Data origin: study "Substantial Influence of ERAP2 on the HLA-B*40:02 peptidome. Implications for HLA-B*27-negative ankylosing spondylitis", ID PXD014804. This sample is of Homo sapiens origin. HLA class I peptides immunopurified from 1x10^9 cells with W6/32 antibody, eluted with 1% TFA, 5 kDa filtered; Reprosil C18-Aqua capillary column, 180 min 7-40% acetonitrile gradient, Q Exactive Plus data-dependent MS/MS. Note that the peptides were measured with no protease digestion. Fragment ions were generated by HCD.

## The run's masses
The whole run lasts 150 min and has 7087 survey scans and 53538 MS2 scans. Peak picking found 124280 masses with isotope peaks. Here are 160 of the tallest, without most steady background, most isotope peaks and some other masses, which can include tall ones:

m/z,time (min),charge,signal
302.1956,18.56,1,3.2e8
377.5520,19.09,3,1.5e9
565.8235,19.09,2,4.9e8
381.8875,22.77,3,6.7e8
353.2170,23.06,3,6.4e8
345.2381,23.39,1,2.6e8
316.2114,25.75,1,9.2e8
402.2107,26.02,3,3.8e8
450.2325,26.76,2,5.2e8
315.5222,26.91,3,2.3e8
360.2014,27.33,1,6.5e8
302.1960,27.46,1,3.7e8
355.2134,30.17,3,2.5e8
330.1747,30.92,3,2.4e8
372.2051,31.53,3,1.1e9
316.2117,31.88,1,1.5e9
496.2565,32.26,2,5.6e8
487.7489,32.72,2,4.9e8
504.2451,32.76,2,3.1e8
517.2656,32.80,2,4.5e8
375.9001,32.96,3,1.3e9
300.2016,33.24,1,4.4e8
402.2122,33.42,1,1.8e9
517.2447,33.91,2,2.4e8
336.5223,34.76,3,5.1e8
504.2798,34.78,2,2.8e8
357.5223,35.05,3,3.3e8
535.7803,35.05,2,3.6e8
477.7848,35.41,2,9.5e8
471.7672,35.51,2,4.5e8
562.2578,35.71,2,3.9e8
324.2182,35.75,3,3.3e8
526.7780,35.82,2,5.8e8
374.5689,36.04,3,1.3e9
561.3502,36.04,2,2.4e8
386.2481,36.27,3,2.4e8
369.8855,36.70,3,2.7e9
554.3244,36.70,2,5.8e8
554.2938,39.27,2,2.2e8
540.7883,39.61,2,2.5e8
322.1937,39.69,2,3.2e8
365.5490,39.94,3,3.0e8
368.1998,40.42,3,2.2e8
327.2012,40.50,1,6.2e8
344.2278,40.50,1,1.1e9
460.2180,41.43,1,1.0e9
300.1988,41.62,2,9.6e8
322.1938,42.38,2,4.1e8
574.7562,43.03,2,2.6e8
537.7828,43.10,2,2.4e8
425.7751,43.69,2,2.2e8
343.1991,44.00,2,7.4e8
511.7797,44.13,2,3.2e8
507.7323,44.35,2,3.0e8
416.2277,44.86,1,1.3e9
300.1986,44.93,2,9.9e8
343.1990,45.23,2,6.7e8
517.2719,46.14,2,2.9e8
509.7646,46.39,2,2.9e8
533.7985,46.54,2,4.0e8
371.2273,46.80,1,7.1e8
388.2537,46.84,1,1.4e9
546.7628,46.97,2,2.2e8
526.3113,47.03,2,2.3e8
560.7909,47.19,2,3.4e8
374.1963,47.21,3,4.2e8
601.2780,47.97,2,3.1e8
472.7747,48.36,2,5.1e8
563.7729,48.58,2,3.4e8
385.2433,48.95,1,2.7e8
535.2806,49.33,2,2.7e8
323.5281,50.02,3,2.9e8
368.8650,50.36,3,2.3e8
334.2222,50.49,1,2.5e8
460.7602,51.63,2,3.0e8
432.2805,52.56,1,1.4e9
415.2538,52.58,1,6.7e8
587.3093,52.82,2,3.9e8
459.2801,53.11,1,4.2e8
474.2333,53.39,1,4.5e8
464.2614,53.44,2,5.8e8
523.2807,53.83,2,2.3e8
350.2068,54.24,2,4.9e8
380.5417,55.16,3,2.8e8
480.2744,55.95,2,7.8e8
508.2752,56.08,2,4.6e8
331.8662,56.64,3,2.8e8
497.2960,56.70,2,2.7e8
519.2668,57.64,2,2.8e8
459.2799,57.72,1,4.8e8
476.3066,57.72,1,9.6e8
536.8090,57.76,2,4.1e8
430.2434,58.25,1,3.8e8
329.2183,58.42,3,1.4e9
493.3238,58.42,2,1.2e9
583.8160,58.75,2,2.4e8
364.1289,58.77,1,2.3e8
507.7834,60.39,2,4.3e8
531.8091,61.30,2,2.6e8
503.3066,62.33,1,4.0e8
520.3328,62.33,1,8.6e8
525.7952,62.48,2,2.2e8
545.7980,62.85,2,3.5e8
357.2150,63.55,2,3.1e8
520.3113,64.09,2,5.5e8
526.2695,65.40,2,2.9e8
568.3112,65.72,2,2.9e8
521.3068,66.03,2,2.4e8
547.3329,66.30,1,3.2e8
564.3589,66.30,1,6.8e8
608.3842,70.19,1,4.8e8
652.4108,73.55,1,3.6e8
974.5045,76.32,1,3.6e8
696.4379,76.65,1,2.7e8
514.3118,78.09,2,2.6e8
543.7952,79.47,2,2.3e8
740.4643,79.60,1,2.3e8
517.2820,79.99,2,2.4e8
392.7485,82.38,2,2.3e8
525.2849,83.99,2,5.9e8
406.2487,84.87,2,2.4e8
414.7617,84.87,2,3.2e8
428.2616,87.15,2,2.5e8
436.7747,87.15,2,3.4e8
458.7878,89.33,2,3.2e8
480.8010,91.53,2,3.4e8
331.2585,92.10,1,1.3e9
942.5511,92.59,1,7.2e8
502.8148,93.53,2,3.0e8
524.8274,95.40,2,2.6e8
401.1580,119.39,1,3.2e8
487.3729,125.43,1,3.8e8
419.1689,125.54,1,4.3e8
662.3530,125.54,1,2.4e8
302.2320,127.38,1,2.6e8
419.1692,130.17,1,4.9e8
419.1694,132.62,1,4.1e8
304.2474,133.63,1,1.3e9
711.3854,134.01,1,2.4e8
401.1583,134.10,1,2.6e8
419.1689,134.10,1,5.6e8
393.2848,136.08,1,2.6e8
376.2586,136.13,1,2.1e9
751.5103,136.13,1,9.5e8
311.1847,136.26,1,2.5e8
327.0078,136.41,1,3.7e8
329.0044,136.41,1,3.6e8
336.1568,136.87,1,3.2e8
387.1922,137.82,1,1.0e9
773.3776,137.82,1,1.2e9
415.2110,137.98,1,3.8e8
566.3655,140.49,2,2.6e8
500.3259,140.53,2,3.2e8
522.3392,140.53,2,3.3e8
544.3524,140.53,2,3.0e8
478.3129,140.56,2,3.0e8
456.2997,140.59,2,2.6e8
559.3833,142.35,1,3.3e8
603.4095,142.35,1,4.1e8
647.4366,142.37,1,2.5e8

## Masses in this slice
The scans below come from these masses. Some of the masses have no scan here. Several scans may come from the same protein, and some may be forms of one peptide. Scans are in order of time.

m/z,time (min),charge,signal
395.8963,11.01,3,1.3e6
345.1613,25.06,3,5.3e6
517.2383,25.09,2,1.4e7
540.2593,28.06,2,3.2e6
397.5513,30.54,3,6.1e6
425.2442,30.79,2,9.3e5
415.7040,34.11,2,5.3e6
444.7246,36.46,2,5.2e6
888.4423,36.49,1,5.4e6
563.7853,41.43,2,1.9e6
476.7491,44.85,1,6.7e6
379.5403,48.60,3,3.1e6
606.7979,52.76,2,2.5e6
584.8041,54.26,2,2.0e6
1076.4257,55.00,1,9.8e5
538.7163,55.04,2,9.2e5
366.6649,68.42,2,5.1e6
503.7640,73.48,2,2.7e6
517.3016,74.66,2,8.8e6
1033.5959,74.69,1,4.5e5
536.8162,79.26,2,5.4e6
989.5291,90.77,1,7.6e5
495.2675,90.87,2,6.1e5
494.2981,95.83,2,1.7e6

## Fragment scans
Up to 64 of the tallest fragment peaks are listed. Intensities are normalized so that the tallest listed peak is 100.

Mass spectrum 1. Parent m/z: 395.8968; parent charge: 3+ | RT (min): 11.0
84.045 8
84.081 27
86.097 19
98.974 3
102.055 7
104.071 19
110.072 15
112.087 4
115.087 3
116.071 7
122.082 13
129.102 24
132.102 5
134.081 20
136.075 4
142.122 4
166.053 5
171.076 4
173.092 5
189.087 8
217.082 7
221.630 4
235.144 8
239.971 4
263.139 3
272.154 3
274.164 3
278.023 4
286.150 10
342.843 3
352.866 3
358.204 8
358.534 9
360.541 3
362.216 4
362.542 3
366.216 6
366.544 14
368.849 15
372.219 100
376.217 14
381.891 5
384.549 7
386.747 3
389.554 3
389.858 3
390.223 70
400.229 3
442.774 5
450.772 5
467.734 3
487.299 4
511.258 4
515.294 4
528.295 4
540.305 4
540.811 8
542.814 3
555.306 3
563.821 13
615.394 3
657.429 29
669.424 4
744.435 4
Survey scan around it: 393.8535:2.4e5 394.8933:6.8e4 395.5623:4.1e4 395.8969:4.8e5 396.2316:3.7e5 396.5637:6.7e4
Rank 1: REREKQLRA
Chance of being right: 99%
From: Zinc finger protein 330 (ZNF330, Q9Y3S2)
Fragment matches: 390.223 precursor-NH3 3+, 84.081 imm K-NH3, 86.097 imm L/I, 286.150 b2, 84.045 imm E-H2O, 102.055 imm E, 450.772 y7 2+, 112.087 imm R-NH3, 515.294 y8 2+, 221.630 b3 2+, 540.305 b8-NH3 2+, 487.299 y4, 744.435 y6, 615.394 y5

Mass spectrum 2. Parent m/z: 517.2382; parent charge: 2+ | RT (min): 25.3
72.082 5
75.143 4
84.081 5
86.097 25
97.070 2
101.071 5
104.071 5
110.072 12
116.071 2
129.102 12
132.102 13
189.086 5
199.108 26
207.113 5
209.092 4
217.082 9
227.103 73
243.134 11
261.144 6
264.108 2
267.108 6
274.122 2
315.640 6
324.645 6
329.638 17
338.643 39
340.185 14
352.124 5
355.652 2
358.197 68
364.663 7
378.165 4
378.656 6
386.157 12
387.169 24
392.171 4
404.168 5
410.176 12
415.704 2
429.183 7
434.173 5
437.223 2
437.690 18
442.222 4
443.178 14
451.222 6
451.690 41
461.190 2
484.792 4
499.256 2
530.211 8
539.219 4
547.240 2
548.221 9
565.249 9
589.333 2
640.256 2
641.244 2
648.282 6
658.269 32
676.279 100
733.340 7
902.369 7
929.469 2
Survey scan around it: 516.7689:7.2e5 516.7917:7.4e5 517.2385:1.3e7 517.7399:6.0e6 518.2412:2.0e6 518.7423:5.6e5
Rank 1: HEHGSQPEL
Chance of being right: 99%
From: Gem-associated protein 5 (GEMIN5, Q8TEQ6)
Fragment matches: 676.279 b6, 227.103 int PE, 358.197 y3, 451.690 b8 2+, 338.643 b6 2+, 658.269 b6-H2O, 199.108 int PE-CO, 86.097 imm L/I, 387.169 b7 2+, 329.638 b6-H2O 2+, 340.185 y3-H2O, 443.178 b4-H2O, 132.102 y1, 386.157 b3-H2O, 110.072 imm H, 410.176 int HGSQ, 243.134 y2-H2O, 548.221 b5, 530.211 b5-H2O, 902.369 b8, 648.282 a6, 378.656 b7-NH3 2+, 267.108 b2, 261.144 y2, 101.071 imm Q, 404.168 b3, 378.165 b7-H2O 2+, 209.092 int PE-H2O, 461.190 b4

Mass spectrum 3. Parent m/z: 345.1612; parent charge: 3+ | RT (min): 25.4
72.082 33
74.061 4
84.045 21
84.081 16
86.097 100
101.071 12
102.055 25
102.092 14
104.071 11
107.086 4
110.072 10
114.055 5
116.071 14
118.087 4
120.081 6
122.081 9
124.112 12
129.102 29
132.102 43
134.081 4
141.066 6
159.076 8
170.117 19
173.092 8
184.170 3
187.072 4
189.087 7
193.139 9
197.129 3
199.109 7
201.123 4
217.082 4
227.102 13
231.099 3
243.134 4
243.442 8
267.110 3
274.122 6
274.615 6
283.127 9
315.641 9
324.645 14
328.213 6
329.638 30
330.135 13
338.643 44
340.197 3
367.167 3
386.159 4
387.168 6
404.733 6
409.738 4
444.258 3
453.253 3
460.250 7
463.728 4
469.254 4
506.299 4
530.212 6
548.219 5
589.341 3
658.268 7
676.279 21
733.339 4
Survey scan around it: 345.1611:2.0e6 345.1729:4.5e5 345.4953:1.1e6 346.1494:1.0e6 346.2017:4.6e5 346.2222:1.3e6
Same neutral mass as scan 2, in a different charge state and at about the same time. Shared peaks include that scan's b2, b5, b6, b6 2+, b7 2+ and y1.
Rank 1: HEHGSQPEL
Chance of being right: 99%
From: Gem-associated protein 5 (GEMIN5, Q8TEQ6)
Fragment matches: 86.097 imm L/I, 338.643 b6 2+, 132.102 y1, 329.638 b6-H2O 2+, 102.055 imm E, 84.045 imm E-H2O, 676.279 b6, 227.102 int PE, 330.135 b6-NH3 2+, 101.071 imm Q, 110.072 imm H, 199.109 int PE-CO, 658.268 b6-H2O, 387.168 b7 2+, 274.615 b5 2+, 530.212 b5-H2O, 548.219 b5, 243.134 y2-H2O, 386.159 b3-H2O, 231.099 b4 2+, 267.110 b2

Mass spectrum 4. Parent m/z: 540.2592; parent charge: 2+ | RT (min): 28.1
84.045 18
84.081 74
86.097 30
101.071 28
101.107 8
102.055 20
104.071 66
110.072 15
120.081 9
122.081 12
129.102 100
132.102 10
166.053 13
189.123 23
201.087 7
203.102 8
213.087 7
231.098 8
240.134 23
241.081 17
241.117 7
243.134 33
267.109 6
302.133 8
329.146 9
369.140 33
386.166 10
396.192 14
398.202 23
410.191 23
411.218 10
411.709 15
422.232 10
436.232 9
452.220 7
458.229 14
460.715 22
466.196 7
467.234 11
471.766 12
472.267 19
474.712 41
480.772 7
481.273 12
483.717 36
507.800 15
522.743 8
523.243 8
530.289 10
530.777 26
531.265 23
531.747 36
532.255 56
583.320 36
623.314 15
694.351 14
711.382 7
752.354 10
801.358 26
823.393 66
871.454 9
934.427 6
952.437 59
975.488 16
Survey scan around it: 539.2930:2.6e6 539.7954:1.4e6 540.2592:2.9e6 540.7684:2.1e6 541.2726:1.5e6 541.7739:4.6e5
Rank 1: [Gln->pyro-Glu]-QEQQGKHEL
Chance of being right: 99%
From: Prolyl 3-hydroxylase 2 (P3H2, Q8IVL5)
Fragment matches: 84.081 imm K-NH3, 474.712 b8 2+, 583.320 y5, 531.747 precursor-NH3 2+, 243.134 y2-H2O, 369.140 b3, 86.097 imm L/I, 101.071 imm Q, 801.358 b7-H2O, 398.202 y3, 410.191 b7 2+, 102.055 imm E, 84.045 a1, 241.081 b2, 110.072 imm H, 411.709 y7-NH3 2+, 694.351 y6-NH3, 132.102 y1, 386.166 int EQQ, 411.218 y7-H2O 2+, 101.107 imm K, 466.196 b8-NH3 2+, 213.087 a2, 711.382 y6
Apparently also in the isolation window: KEAETRAEF/2 at m/z 540.77, with 623.314 y5, 752.354 y6, 823.393 y7, 952.437 y8

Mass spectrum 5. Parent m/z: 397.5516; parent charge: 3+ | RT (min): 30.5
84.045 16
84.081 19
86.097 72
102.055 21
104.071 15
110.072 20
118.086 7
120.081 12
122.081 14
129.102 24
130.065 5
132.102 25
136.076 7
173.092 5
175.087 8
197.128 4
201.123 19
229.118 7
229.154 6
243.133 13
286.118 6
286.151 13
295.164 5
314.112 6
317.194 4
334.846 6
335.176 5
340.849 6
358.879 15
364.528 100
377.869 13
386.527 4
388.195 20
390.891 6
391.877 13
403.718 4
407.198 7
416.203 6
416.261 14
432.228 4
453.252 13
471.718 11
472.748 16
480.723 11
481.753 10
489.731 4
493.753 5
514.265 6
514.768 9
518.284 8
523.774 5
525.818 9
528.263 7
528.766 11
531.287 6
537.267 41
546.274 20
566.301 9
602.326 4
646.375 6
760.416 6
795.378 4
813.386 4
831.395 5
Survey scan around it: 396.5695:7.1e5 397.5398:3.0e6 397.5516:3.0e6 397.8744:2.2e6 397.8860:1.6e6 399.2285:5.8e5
Rank 1: REFRADARAV
Chance of being right: 99%
From: Ubiquitin-associated domain-containing protein 1 (UBAC1, Q9BSL1)
Fragment matches: 102.055 imm E, 388.195 b6 2+, 84.045 imm E-H2O, 416.261 y4, 453.252 y8 2+, 391.877 precursor-NH3 3+, 286.151 b2, 120.081 imm F, 528.766 b9-NH3 2+, 118.086 y1, 514.265 y5-NH3, 531.287 y5, 295.164 b4 2+, 602.326 y6

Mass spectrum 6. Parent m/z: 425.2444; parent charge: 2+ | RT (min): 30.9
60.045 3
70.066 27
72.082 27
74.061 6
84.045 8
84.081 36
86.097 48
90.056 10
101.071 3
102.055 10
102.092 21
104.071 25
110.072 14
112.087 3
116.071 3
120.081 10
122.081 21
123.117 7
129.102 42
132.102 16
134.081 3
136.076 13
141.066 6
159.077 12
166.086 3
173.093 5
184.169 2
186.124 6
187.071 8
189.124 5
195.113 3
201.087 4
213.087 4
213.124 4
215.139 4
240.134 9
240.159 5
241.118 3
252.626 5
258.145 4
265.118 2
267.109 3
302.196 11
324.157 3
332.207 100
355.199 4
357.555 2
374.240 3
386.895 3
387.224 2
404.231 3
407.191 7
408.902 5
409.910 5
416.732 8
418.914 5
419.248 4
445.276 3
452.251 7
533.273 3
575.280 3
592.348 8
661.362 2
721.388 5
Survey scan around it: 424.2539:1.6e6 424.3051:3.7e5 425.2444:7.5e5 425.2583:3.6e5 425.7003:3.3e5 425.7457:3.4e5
Rank 1: KEFAGKGL
Chance of being right: 95%
From: Phosphomannomutase 2 (PMM2, O15305)
Fragment matches: 86.097 imm L/I, 84.081 imm K-NH3, 132.102 y1, 102.055 imm E, 120.081 imm F, 240.134 b2-H2O, 84.045 imm E-H2O, 416.732 precursor-NH3 2+, 592.348 y6, 721.388 y7, 189.124 y2, 258.145 b2, 374.240 y4, 241.118 b2-NH3, 445.276 y5, 533.273 b5, 661.362 b6

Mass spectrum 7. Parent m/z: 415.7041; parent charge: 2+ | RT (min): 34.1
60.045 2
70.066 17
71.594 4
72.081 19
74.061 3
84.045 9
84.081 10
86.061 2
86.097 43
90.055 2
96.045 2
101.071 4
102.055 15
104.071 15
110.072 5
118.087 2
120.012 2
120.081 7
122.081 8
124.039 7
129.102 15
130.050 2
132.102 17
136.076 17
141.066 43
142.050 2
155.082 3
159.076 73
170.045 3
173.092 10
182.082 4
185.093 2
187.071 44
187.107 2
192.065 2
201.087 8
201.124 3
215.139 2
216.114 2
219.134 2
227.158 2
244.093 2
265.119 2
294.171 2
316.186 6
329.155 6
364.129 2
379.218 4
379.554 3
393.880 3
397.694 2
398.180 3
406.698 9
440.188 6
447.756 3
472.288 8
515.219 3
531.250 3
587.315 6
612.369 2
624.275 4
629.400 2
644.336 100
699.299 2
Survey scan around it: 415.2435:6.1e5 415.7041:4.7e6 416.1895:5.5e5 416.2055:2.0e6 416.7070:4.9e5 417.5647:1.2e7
Rank 1: GEGDRPSL
Chance of being right: 99%
From: Gem-associated protein 5 (GEMIN5, Q8TEQ6)
Fragment matches: 644.336 y6, 159.076 a2, 187.071 b2, 86.097 imm L/I, 70.066 imm P, 132.102 y1, 102.055 imm E, 84.045 imm E-H2O, 406.698 precursor-H2O 2+, 472.288 y4, 329.155 int GDR, 316.186 y3, 587.315 y5, 515.219 b5, 201.124 y2-H2O, 60.045 imm S, 699.299 b7, 219.134 y2, 185.093 int PS, 244.093 b3

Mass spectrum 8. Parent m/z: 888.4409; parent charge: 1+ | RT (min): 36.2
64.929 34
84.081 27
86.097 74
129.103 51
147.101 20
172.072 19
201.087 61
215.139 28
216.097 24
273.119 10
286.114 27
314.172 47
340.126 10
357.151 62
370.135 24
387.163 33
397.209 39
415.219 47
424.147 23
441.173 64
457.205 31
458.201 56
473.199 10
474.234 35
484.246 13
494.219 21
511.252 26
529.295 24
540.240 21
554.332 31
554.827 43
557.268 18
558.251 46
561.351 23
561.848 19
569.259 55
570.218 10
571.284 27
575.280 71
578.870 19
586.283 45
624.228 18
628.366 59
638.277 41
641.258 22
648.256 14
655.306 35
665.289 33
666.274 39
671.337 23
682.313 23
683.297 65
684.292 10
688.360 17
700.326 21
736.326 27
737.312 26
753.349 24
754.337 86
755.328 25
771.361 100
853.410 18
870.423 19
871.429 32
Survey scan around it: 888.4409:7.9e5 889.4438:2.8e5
Rank 1: AEITNGNAV
Chance of being right: 99%
From: Gem-associated protein 5 (GEMIN5, Q8TEQ6)
Fragment matches: 771.361 b8, 754.337 b8-NH3, 86.097 imm L/I, 575.280 y6, 683.297 b7-NH3, 357.151 int NGNA, 201.087 b2, 569.259 b6-NH3, 314.172 b3, 415.219 b4, 558.251 y6-NH3, 586.283 b6, 397.209 b4-H2O, 474.234 y5, 387.163 int TNGN, 457.205 y5-NH3, 215.139 int IT, 286.114 int NGN, 511.252 b5-H2O, 753.349 b8-H2O, 216.097 int TN, 682.313 b7-H2O, 671.337 y7-NH3, 700.326 b7, 870.423 precursor-H2O, 172.072 int NG, 557.268 y6-H2O, 688.360 y7, 273.119 int TNG

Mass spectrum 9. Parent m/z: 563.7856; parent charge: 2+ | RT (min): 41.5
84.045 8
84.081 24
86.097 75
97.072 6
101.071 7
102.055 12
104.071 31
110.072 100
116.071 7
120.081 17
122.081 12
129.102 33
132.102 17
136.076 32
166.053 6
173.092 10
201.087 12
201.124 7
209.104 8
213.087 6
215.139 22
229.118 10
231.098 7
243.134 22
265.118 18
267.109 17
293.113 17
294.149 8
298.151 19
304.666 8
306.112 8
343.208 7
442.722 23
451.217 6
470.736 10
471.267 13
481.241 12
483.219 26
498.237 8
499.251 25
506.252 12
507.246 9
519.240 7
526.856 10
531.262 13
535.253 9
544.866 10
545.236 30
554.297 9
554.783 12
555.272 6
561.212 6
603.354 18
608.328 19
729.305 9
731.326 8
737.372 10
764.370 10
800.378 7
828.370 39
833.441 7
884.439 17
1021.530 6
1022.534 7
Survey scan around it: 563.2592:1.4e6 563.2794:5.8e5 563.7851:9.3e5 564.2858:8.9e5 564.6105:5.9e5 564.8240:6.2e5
Rank 1: LEFEHQRAP
Chance of being right: 99%
From: Neutral alpha-glucosidase AB (GANAB, Q14697)
Fragment matches: 110.072 imm H, 86.097 imm L/I, 442.722 y7 2+, 243.134 b2, 215.139 a2, 608.328 y5, 267.109 int EH, 120.081 imm F, 884.439 y7, 471.267 y4, 506.252 b8 2+, 102.055 imm E, 554.783 precursor-H2O 2+, 470.736 b7 2+, 737.372 y6, 507.246 y8 2+, 84.045 imm E-H2O, 304.666 y5 2+, 498.237 y8-H2O 2+, 519.240 b4, 116.071 y1, 343.208 y3, 101.071 imm Q, 555.272 precursor-NH3 2+

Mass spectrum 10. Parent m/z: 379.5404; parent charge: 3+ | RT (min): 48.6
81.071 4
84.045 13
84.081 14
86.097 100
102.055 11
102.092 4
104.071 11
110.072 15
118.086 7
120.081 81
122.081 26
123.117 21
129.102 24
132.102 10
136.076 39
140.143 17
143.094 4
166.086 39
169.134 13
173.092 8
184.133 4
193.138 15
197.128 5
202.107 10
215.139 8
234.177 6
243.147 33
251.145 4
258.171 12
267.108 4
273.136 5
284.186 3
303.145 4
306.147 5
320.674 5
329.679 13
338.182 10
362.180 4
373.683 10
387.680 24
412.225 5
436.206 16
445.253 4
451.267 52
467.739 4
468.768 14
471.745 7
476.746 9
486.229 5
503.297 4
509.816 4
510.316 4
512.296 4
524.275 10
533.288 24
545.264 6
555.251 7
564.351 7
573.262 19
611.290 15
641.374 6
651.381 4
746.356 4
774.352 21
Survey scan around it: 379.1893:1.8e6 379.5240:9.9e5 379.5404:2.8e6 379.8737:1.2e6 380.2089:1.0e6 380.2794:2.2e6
Rank 1: AERESLYRL
Chance of being right: 50%
Other possibilities: AERESIYRL (prob. 50%)
These differ only by I and L, which have the same mass.
From: [F-actin]-monooxygenase MICAL3 (MICAL3, Q7RTP6) (or a close relative)
Fragment matches, taking the likeliest candidate: 86.097 imm L/I, 451.267 y3, 136.076 imm Y, 533.288 y8 2+, 573.262 b5, 468.768 y7 2+, 84.045 imm E-H2O, 102.055 imm E, 132.102 y1, 173.092 a2, 564.351 y4, 555.251 b5-H2O, 486.229 b4, 651.381 y5

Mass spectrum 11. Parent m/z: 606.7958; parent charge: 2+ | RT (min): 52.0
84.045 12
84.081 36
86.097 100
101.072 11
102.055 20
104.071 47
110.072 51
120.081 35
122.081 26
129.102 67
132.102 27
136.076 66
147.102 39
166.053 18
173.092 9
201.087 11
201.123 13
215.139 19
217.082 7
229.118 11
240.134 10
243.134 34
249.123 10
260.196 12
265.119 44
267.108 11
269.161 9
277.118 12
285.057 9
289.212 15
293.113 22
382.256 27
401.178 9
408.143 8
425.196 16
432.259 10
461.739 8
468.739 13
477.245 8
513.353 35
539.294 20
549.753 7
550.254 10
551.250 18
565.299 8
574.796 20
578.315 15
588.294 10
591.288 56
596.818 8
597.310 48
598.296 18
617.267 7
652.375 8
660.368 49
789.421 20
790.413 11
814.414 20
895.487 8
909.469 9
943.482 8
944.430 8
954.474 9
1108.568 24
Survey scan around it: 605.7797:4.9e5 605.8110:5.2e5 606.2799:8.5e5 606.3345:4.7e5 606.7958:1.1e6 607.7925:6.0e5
Rank 1: FEM[Oxidation]HIGVNHL
Chance of being right: 99%
From: Retinol dehydrogenase 11 (RDH11, Q8TC12)
Fragment matches: 86.097 imm L/I, 110.072 imm H, 120.081 imm F, 132.102 y1, 539.294 y5, 574.796 precursor-CH4SO 2+, 102.055 imm E, 468.739 y8 2+, 84.045 imm E-H2O, 277.118 b2, 249.123 a2, 269.161 y2, 944.430 b8, 652.375 y6

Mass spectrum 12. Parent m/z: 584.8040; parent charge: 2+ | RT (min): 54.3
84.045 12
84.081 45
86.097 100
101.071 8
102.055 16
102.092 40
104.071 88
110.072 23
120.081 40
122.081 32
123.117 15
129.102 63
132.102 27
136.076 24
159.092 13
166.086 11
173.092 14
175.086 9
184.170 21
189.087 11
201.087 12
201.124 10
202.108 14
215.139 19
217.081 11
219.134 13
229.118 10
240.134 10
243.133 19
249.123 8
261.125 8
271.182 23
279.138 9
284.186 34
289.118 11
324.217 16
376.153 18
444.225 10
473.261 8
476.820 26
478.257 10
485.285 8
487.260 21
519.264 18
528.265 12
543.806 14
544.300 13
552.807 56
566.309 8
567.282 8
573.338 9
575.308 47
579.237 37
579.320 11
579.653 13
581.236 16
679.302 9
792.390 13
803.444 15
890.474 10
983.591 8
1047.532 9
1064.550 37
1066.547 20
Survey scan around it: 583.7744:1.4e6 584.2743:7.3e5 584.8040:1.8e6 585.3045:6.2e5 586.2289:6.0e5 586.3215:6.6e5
Rank 1: KERLFESM[Oxidation]L
Chance of being right: 45%
Other possibilities: TSRKDKSSM[Oxidation]L (prob. 10%)
More than one sequence is compatible with the scan.
From: Signal recognition particle subunit SRP68 (SRP68, Q9UHB9), if the peptide is right
Fragment matches, taking the likeliest candidate: 86.097 imm L/I, 552.807 precursor-CH4SO 2+, 84.081 imm K-NH3, 120.081 imm F, 132.102 y1, 215.139 y2-CH4SO, 519.264 b8 2+, 102.055 imm E, 803.444 b6, 84.045 imm E-H2O, 240.134 b2-H2O, 890.474 b7, 279.138 y2, 261.125 y2-H2O

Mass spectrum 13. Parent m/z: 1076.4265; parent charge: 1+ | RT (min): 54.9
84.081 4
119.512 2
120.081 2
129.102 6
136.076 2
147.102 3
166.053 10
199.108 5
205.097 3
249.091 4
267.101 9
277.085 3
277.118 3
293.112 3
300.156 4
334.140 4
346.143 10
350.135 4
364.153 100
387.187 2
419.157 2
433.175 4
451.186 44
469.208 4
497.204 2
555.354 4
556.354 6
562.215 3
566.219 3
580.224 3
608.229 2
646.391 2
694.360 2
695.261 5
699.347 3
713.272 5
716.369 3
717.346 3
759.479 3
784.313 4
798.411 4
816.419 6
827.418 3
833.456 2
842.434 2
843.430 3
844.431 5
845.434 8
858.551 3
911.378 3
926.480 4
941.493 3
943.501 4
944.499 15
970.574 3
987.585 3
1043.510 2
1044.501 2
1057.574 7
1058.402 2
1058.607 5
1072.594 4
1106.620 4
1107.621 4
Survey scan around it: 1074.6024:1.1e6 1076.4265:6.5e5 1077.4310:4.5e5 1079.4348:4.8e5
Rank 1: YEGFESPTM[Oxidation]
Chance of being right: 99%
From: Bromodomain-containing protein 2 (BRD2, P25440)
Fragment matches: 364.153 y3, 451.186 y4, 346.143 y3-H2O, 166.053 y1, 267.101 y2, 695.261 b6-H2O, 199.108 int PT, 713.272 b6, 784.313 y7, 300.156 y3-CH4SO, 433.175 y4-H2O, 469.208 a4, 350.135 b3, 249.091 y2-H2O, 334.140 int EGF, 911.378 b8, 293.112 b2, 562.215 y5-H2O, 277.118 int FE, 205.097 int GF, 580.224 y5, 497.204 b4, 136.076 imm Y, 387.187 y4-CH4SO, 1058.402 precursor-H2O, 120.081 imm F, 608.229 b5-H2O

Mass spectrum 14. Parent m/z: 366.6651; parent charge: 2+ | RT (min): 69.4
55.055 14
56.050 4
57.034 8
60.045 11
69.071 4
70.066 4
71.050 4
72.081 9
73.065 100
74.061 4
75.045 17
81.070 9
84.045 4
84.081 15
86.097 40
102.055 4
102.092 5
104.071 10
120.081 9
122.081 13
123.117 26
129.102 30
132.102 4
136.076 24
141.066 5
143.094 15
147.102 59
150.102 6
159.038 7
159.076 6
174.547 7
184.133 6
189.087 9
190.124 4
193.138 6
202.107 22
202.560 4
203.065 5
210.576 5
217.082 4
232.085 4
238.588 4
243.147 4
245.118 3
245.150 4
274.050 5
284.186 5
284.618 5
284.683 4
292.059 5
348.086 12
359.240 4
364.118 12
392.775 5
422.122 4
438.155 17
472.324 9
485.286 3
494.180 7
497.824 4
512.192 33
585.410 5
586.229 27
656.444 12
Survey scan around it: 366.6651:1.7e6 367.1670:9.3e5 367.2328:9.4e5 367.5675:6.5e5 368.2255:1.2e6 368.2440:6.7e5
Rank 1: unknown

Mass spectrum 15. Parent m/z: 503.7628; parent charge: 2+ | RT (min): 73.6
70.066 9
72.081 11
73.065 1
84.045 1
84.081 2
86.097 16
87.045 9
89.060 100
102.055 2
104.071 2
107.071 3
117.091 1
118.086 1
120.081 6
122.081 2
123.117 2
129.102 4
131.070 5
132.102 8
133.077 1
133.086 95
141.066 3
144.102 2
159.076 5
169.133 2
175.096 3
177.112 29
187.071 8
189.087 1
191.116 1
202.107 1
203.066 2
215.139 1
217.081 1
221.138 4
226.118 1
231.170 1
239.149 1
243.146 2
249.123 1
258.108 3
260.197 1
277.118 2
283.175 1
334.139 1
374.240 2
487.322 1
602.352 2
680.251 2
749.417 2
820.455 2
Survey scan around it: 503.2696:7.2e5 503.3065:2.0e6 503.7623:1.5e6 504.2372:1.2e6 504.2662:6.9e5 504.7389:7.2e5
Rank 1: GEAFDINKL
Chance of being right: 99%
From: Gem-associated protein 5 (GEMIN5, Q8TEQ6)
Fragment matches: 86.097 imm L/I, 187.071 b2, 132.102 y1, 120.081 imm F, 159.076 a2, 258.108 b3, 602.352 y5, 820.455 y7, 102.055 imm E, 84.081 imm K-NH3, 749.417 y6, 374.240 y3, 260.197 y2, 487.322 y4, 84.045 imm E-H2O

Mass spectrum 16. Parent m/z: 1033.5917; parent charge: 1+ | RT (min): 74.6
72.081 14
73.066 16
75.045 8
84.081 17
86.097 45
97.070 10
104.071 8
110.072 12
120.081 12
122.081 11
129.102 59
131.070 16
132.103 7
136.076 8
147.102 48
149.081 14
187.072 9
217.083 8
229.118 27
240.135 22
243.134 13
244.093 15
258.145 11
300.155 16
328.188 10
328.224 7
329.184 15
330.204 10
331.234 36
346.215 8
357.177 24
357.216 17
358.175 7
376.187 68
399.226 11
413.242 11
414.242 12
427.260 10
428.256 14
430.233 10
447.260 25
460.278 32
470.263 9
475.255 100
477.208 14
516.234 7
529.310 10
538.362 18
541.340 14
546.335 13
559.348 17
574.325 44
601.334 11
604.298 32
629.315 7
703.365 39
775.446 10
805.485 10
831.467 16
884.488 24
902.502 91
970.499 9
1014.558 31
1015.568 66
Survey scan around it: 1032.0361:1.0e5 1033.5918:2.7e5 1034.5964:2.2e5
Rank 1: VEFVVEKAL
Chance of being right: 99%
From: Fanconi anemia group I protein (FANCI, Q9NVI1)
Fragment matches: 475.255 b4, 902.502 b8, 376.187 b3, 86.097 imm L/I, 574.325 b5, 703.365 b6, 331.234 y3, 460.278 y4, 229.118 b2, 447.260 a4, 884.488 b8-H2O, 240.135 int EK-H2O, 559.348 y5, 84.081 imm K-NH3, 357.216 int VEK, 831.467 b7, 329.184 int EKA, 541.340 y5-H2O, 72.081 imm V, 120.081 imm F, 258.145 int EK, 805.485 y7, 328.188 int VVE, 346.215 int FVV, 132.103 y1

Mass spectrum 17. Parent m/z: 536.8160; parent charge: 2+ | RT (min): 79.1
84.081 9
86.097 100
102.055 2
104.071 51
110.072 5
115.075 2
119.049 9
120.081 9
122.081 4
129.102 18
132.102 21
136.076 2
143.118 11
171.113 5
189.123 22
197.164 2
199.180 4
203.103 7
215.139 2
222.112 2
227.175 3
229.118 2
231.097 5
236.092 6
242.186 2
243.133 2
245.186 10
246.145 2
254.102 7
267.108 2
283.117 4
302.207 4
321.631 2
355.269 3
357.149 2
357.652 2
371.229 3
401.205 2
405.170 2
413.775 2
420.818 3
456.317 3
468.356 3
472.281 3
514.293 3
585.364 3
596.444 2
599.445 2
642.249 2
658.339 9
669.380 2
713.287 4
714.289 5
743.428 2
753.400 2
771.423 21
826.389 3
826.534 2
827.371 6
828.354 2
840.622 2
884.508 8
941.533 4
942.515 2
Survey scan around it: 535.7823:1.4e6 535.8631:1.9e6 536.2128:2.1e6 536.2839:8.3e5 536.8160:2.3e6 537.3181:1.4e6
Rank 1: KEIASEIIGL
Chance of being right: 95%
Other possibilities: KDSLVDIIGI (prob. 5%)
More than one sequence is compatible with the scan.
From: Fanconi anemia group I protein (FANCI, Q9NVI1)
Fragment matches, taking the likeliest candidate: 86.097 imm L/I, 189.123 y2, 132.102 y1, 771.423 b7, 658.339 b6, 84.081 imm K-NH3, 884.508 b8, 171.113 y2-H2O, 302.207 y3, 941.533 b9, 199.180 int II-CO, 227.175 int II, 371.229 b3, 401.205 int EIAS, 743.428 a7, 102.055 imm E, 215.139 int EI-CO, 243.133 int EI

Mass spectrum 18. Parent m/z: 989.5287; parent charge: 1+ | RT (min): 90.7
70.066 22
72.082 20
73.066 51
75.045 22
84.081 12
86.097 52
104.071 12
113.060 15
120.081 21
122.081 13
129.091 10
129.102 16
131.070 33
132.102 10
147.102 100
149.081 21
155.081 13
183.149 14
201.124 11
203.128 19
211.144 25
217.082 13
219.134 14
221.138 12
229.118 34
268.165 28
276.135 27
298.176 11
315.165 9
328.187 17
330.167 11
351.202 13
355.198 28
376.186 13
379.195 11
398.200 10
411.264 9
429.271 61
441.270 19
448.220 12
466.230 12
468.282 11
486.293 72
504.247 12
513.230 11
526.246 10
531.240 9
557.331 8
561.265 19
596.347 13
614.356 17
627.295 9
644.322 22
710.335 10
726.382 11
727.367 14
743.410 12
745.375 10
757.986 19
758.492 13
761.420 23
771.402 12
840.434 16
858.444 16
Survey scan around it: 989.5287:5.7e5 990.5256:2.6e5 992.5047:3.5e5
Rank 1: VEFQGPLSI
Chance of being right: 99%
From: Protein Wiz (WIZ, O95785)
Fragment matches: 486.293 y5, 429.271 y4, 86.097 imm L/I, 229.118 b2, 268.165 int GPL, 355.198 int GPLS, 761.420 y7, 70.066 imm P, 120.081 imm F, 72.082 imm V, 561.265 b5, 614.356 y6, 858.444 b8, 840.434 b8-H2O, 219.134 y2, 596.347 y6-H2O, 376.186 b3, 743.410 y7-H2O, 504.247 b4, 771.402 b7, 298.176 int PLS, 468.282 y5-H2O, 201.124 a2, 132.102 y1, 411.264 y4-H2O

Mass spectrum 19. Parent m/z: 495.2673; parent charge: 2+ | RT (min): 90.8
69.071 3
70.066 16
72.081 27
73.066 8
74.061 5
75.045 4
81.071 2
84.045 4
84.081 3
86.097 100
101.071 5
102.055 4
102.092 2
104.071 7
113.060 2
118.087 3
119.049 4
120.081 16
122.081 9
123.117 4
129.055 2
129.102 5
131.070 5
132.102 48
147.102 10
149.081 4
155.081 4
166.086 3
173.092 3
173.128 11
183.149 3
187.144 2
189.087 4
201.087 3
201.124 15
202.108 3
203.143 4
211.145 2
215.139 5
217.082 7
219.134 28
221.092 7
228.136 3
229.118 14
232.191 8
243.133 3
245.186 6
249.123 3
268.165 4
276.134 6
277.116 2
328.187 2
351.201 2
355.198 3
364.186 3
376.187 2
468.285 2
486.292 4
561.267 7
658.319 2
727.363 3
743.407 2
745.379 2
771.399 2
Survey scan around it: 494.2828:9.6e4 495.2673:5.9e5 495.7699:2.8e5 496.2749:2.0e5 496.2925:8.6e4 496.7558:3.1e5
The same neutral mass as scan 18, in a different charge state and at about the same time. Recurring here: scan 18's b2, b3, b5, b7, y1, y2 and y5.
Rank 1: VEFQGPLSI
Chance of being right: 99%
From: Protein Wiz (WIZ, O95785)
Fragment matches: 86.097 imm L/I, 132.102 y1, 219.134 y2, 72.081 imm V, 70.066 imm P, 120.081 imm F, 201.124 a2, 229.118 b2, 561.267 b5, 276.134 int FQ, 101.071 imm Q, 84.045 imm E-H2O, 102.055 imm E, 486.292 y5, 155.081 int GP, 268.165 int GPL, 249.123 int EF-CO, 355.198 int GPLS, 183.149 int PL-CO, 211.145 int PL, 277.116 int EF, 771.399 b7, 743.407 y7-H2O, 658.319 b6, 468.285 y5-H2O, 376.187 b3

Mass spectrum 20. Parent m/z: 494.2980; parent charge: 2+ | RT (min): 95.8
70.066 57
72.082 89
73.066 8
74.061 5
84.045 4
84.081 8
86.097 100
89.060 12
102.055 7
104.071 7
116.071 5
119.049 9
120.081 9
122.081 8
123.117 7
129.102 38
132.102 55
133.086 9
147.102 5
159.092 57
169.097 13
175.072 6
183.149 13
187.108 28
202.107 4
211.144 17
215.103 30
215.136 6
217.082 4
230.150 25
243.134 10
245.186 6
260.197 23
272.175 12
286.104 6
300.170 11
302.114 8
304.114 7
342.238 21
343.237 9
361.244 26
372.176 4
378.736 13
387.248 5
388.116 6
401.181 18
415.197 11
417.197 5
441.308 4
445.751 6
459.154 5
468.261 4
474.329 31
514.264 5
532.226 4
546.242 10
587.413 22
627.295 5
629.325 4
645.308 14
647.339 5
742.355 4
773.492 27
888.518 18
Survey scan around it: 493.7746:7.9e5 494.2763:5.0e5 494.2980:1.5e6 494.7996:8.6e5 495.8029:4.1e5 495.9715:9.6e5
Rank 1: VDWLITKL
Chance of being right: 99%
From: Fanconi anemia group I protein (FANCI, Q9NVI1)
Fragment matches: 86.097 imm L/I, 72.082 imm V, 159.092 imm W, 132.102 y1, 474.329 y4, 215.103 b2, 187.108 a2, 773.492 y6, 361.244 y3, 230.150 int TK, 260.197 y2, 587.413 y5, 888.518 y7, 401.181 b3, 378.736 y6-NH3 2+, 272.175 int WL-CO, 300.170 int WL, 415.197 int DWL, 343.237 y3-H2O, 302.114 int DW, 84.081 imm K-NH3, 74.061 imm T, 514.264 b4, 387.248 y6 2+

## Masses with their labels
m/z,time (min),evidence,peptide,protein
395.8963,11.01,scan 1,REREKQLRA,ZNF330
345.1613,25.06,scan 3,HEHGSQPEL,GEMIN5
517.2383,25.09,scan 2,HEHGSQPEL,GEMIN5
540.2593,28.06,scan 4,[Gln->pyro-Glu]-QEQQGKHEL,P3H2
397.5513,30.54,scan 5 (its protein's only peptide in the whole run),REFRADARAV,UBAC1 (rests on one peptide)
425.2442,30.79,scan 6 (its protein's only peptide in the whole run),KEFAGKGL,PMM2 (rests on one peptide)
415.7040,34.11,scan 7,GEGDRPSL,GEMIN5
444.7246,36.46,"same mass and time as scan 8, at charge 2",AEITNGNAV,GEMIN5
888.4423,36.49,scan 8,AEITNGNAV,GEMIN5
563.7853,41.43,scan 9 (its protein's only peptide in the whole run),LEFEHQRAP,GANAB (rests on one peptide)
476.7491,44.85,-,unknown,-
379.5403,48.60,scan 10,AERESLYRL (I or L uncertain),MICAL3 (or a close relative)
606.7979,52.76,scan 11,FEM[Oxidation]HIGVNHL,RDH11
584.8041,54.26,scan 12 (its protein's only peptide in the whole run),KERLFESM[Oxidation]L (only a guess),"SRP68, if the peptide is right (rests on one peptide)"
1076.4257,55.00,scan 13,YEGFESPTM[Oxidation],BRD2
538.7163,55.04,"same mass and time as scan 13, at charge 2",YEGFESPTM[Oxidation],BRD2
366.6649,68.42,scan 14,unknown,-
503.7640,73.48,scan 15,GEAFDINKL,GEMIN5
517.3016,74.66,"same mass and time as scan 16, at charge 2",VEFVVEKAL,FANCI
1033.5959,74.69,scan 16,VEFVVEKAL,FANCI
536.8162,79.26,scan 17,KEIASEIIGL,FANCI
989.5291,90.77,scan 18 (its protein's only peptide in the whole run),VEFQGPLSI,WIZ (rests on one peptide)
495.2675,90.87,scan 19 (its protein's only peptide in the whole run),VEFQGPLSI,WIZ (rests on one peptide)
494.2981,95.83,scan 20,VDWLITKL,FANCI

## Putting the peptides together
- Scans 2, 3, 7, 8 and 15: 4 peptides of Gem-associated protein 5 (GEMIN5, Q8TEQ6). These scans cover residues 223-231, 489-496, 517-525 and 588-596 of its 1508 residues.
- Scans 16, 17 and 20: 3 peptides of Fanconi anemia group I protein (FANCI, Q9NVI1). These scans cover residues 83-92, 191-199 and 1099-1106 of its 1328 residues.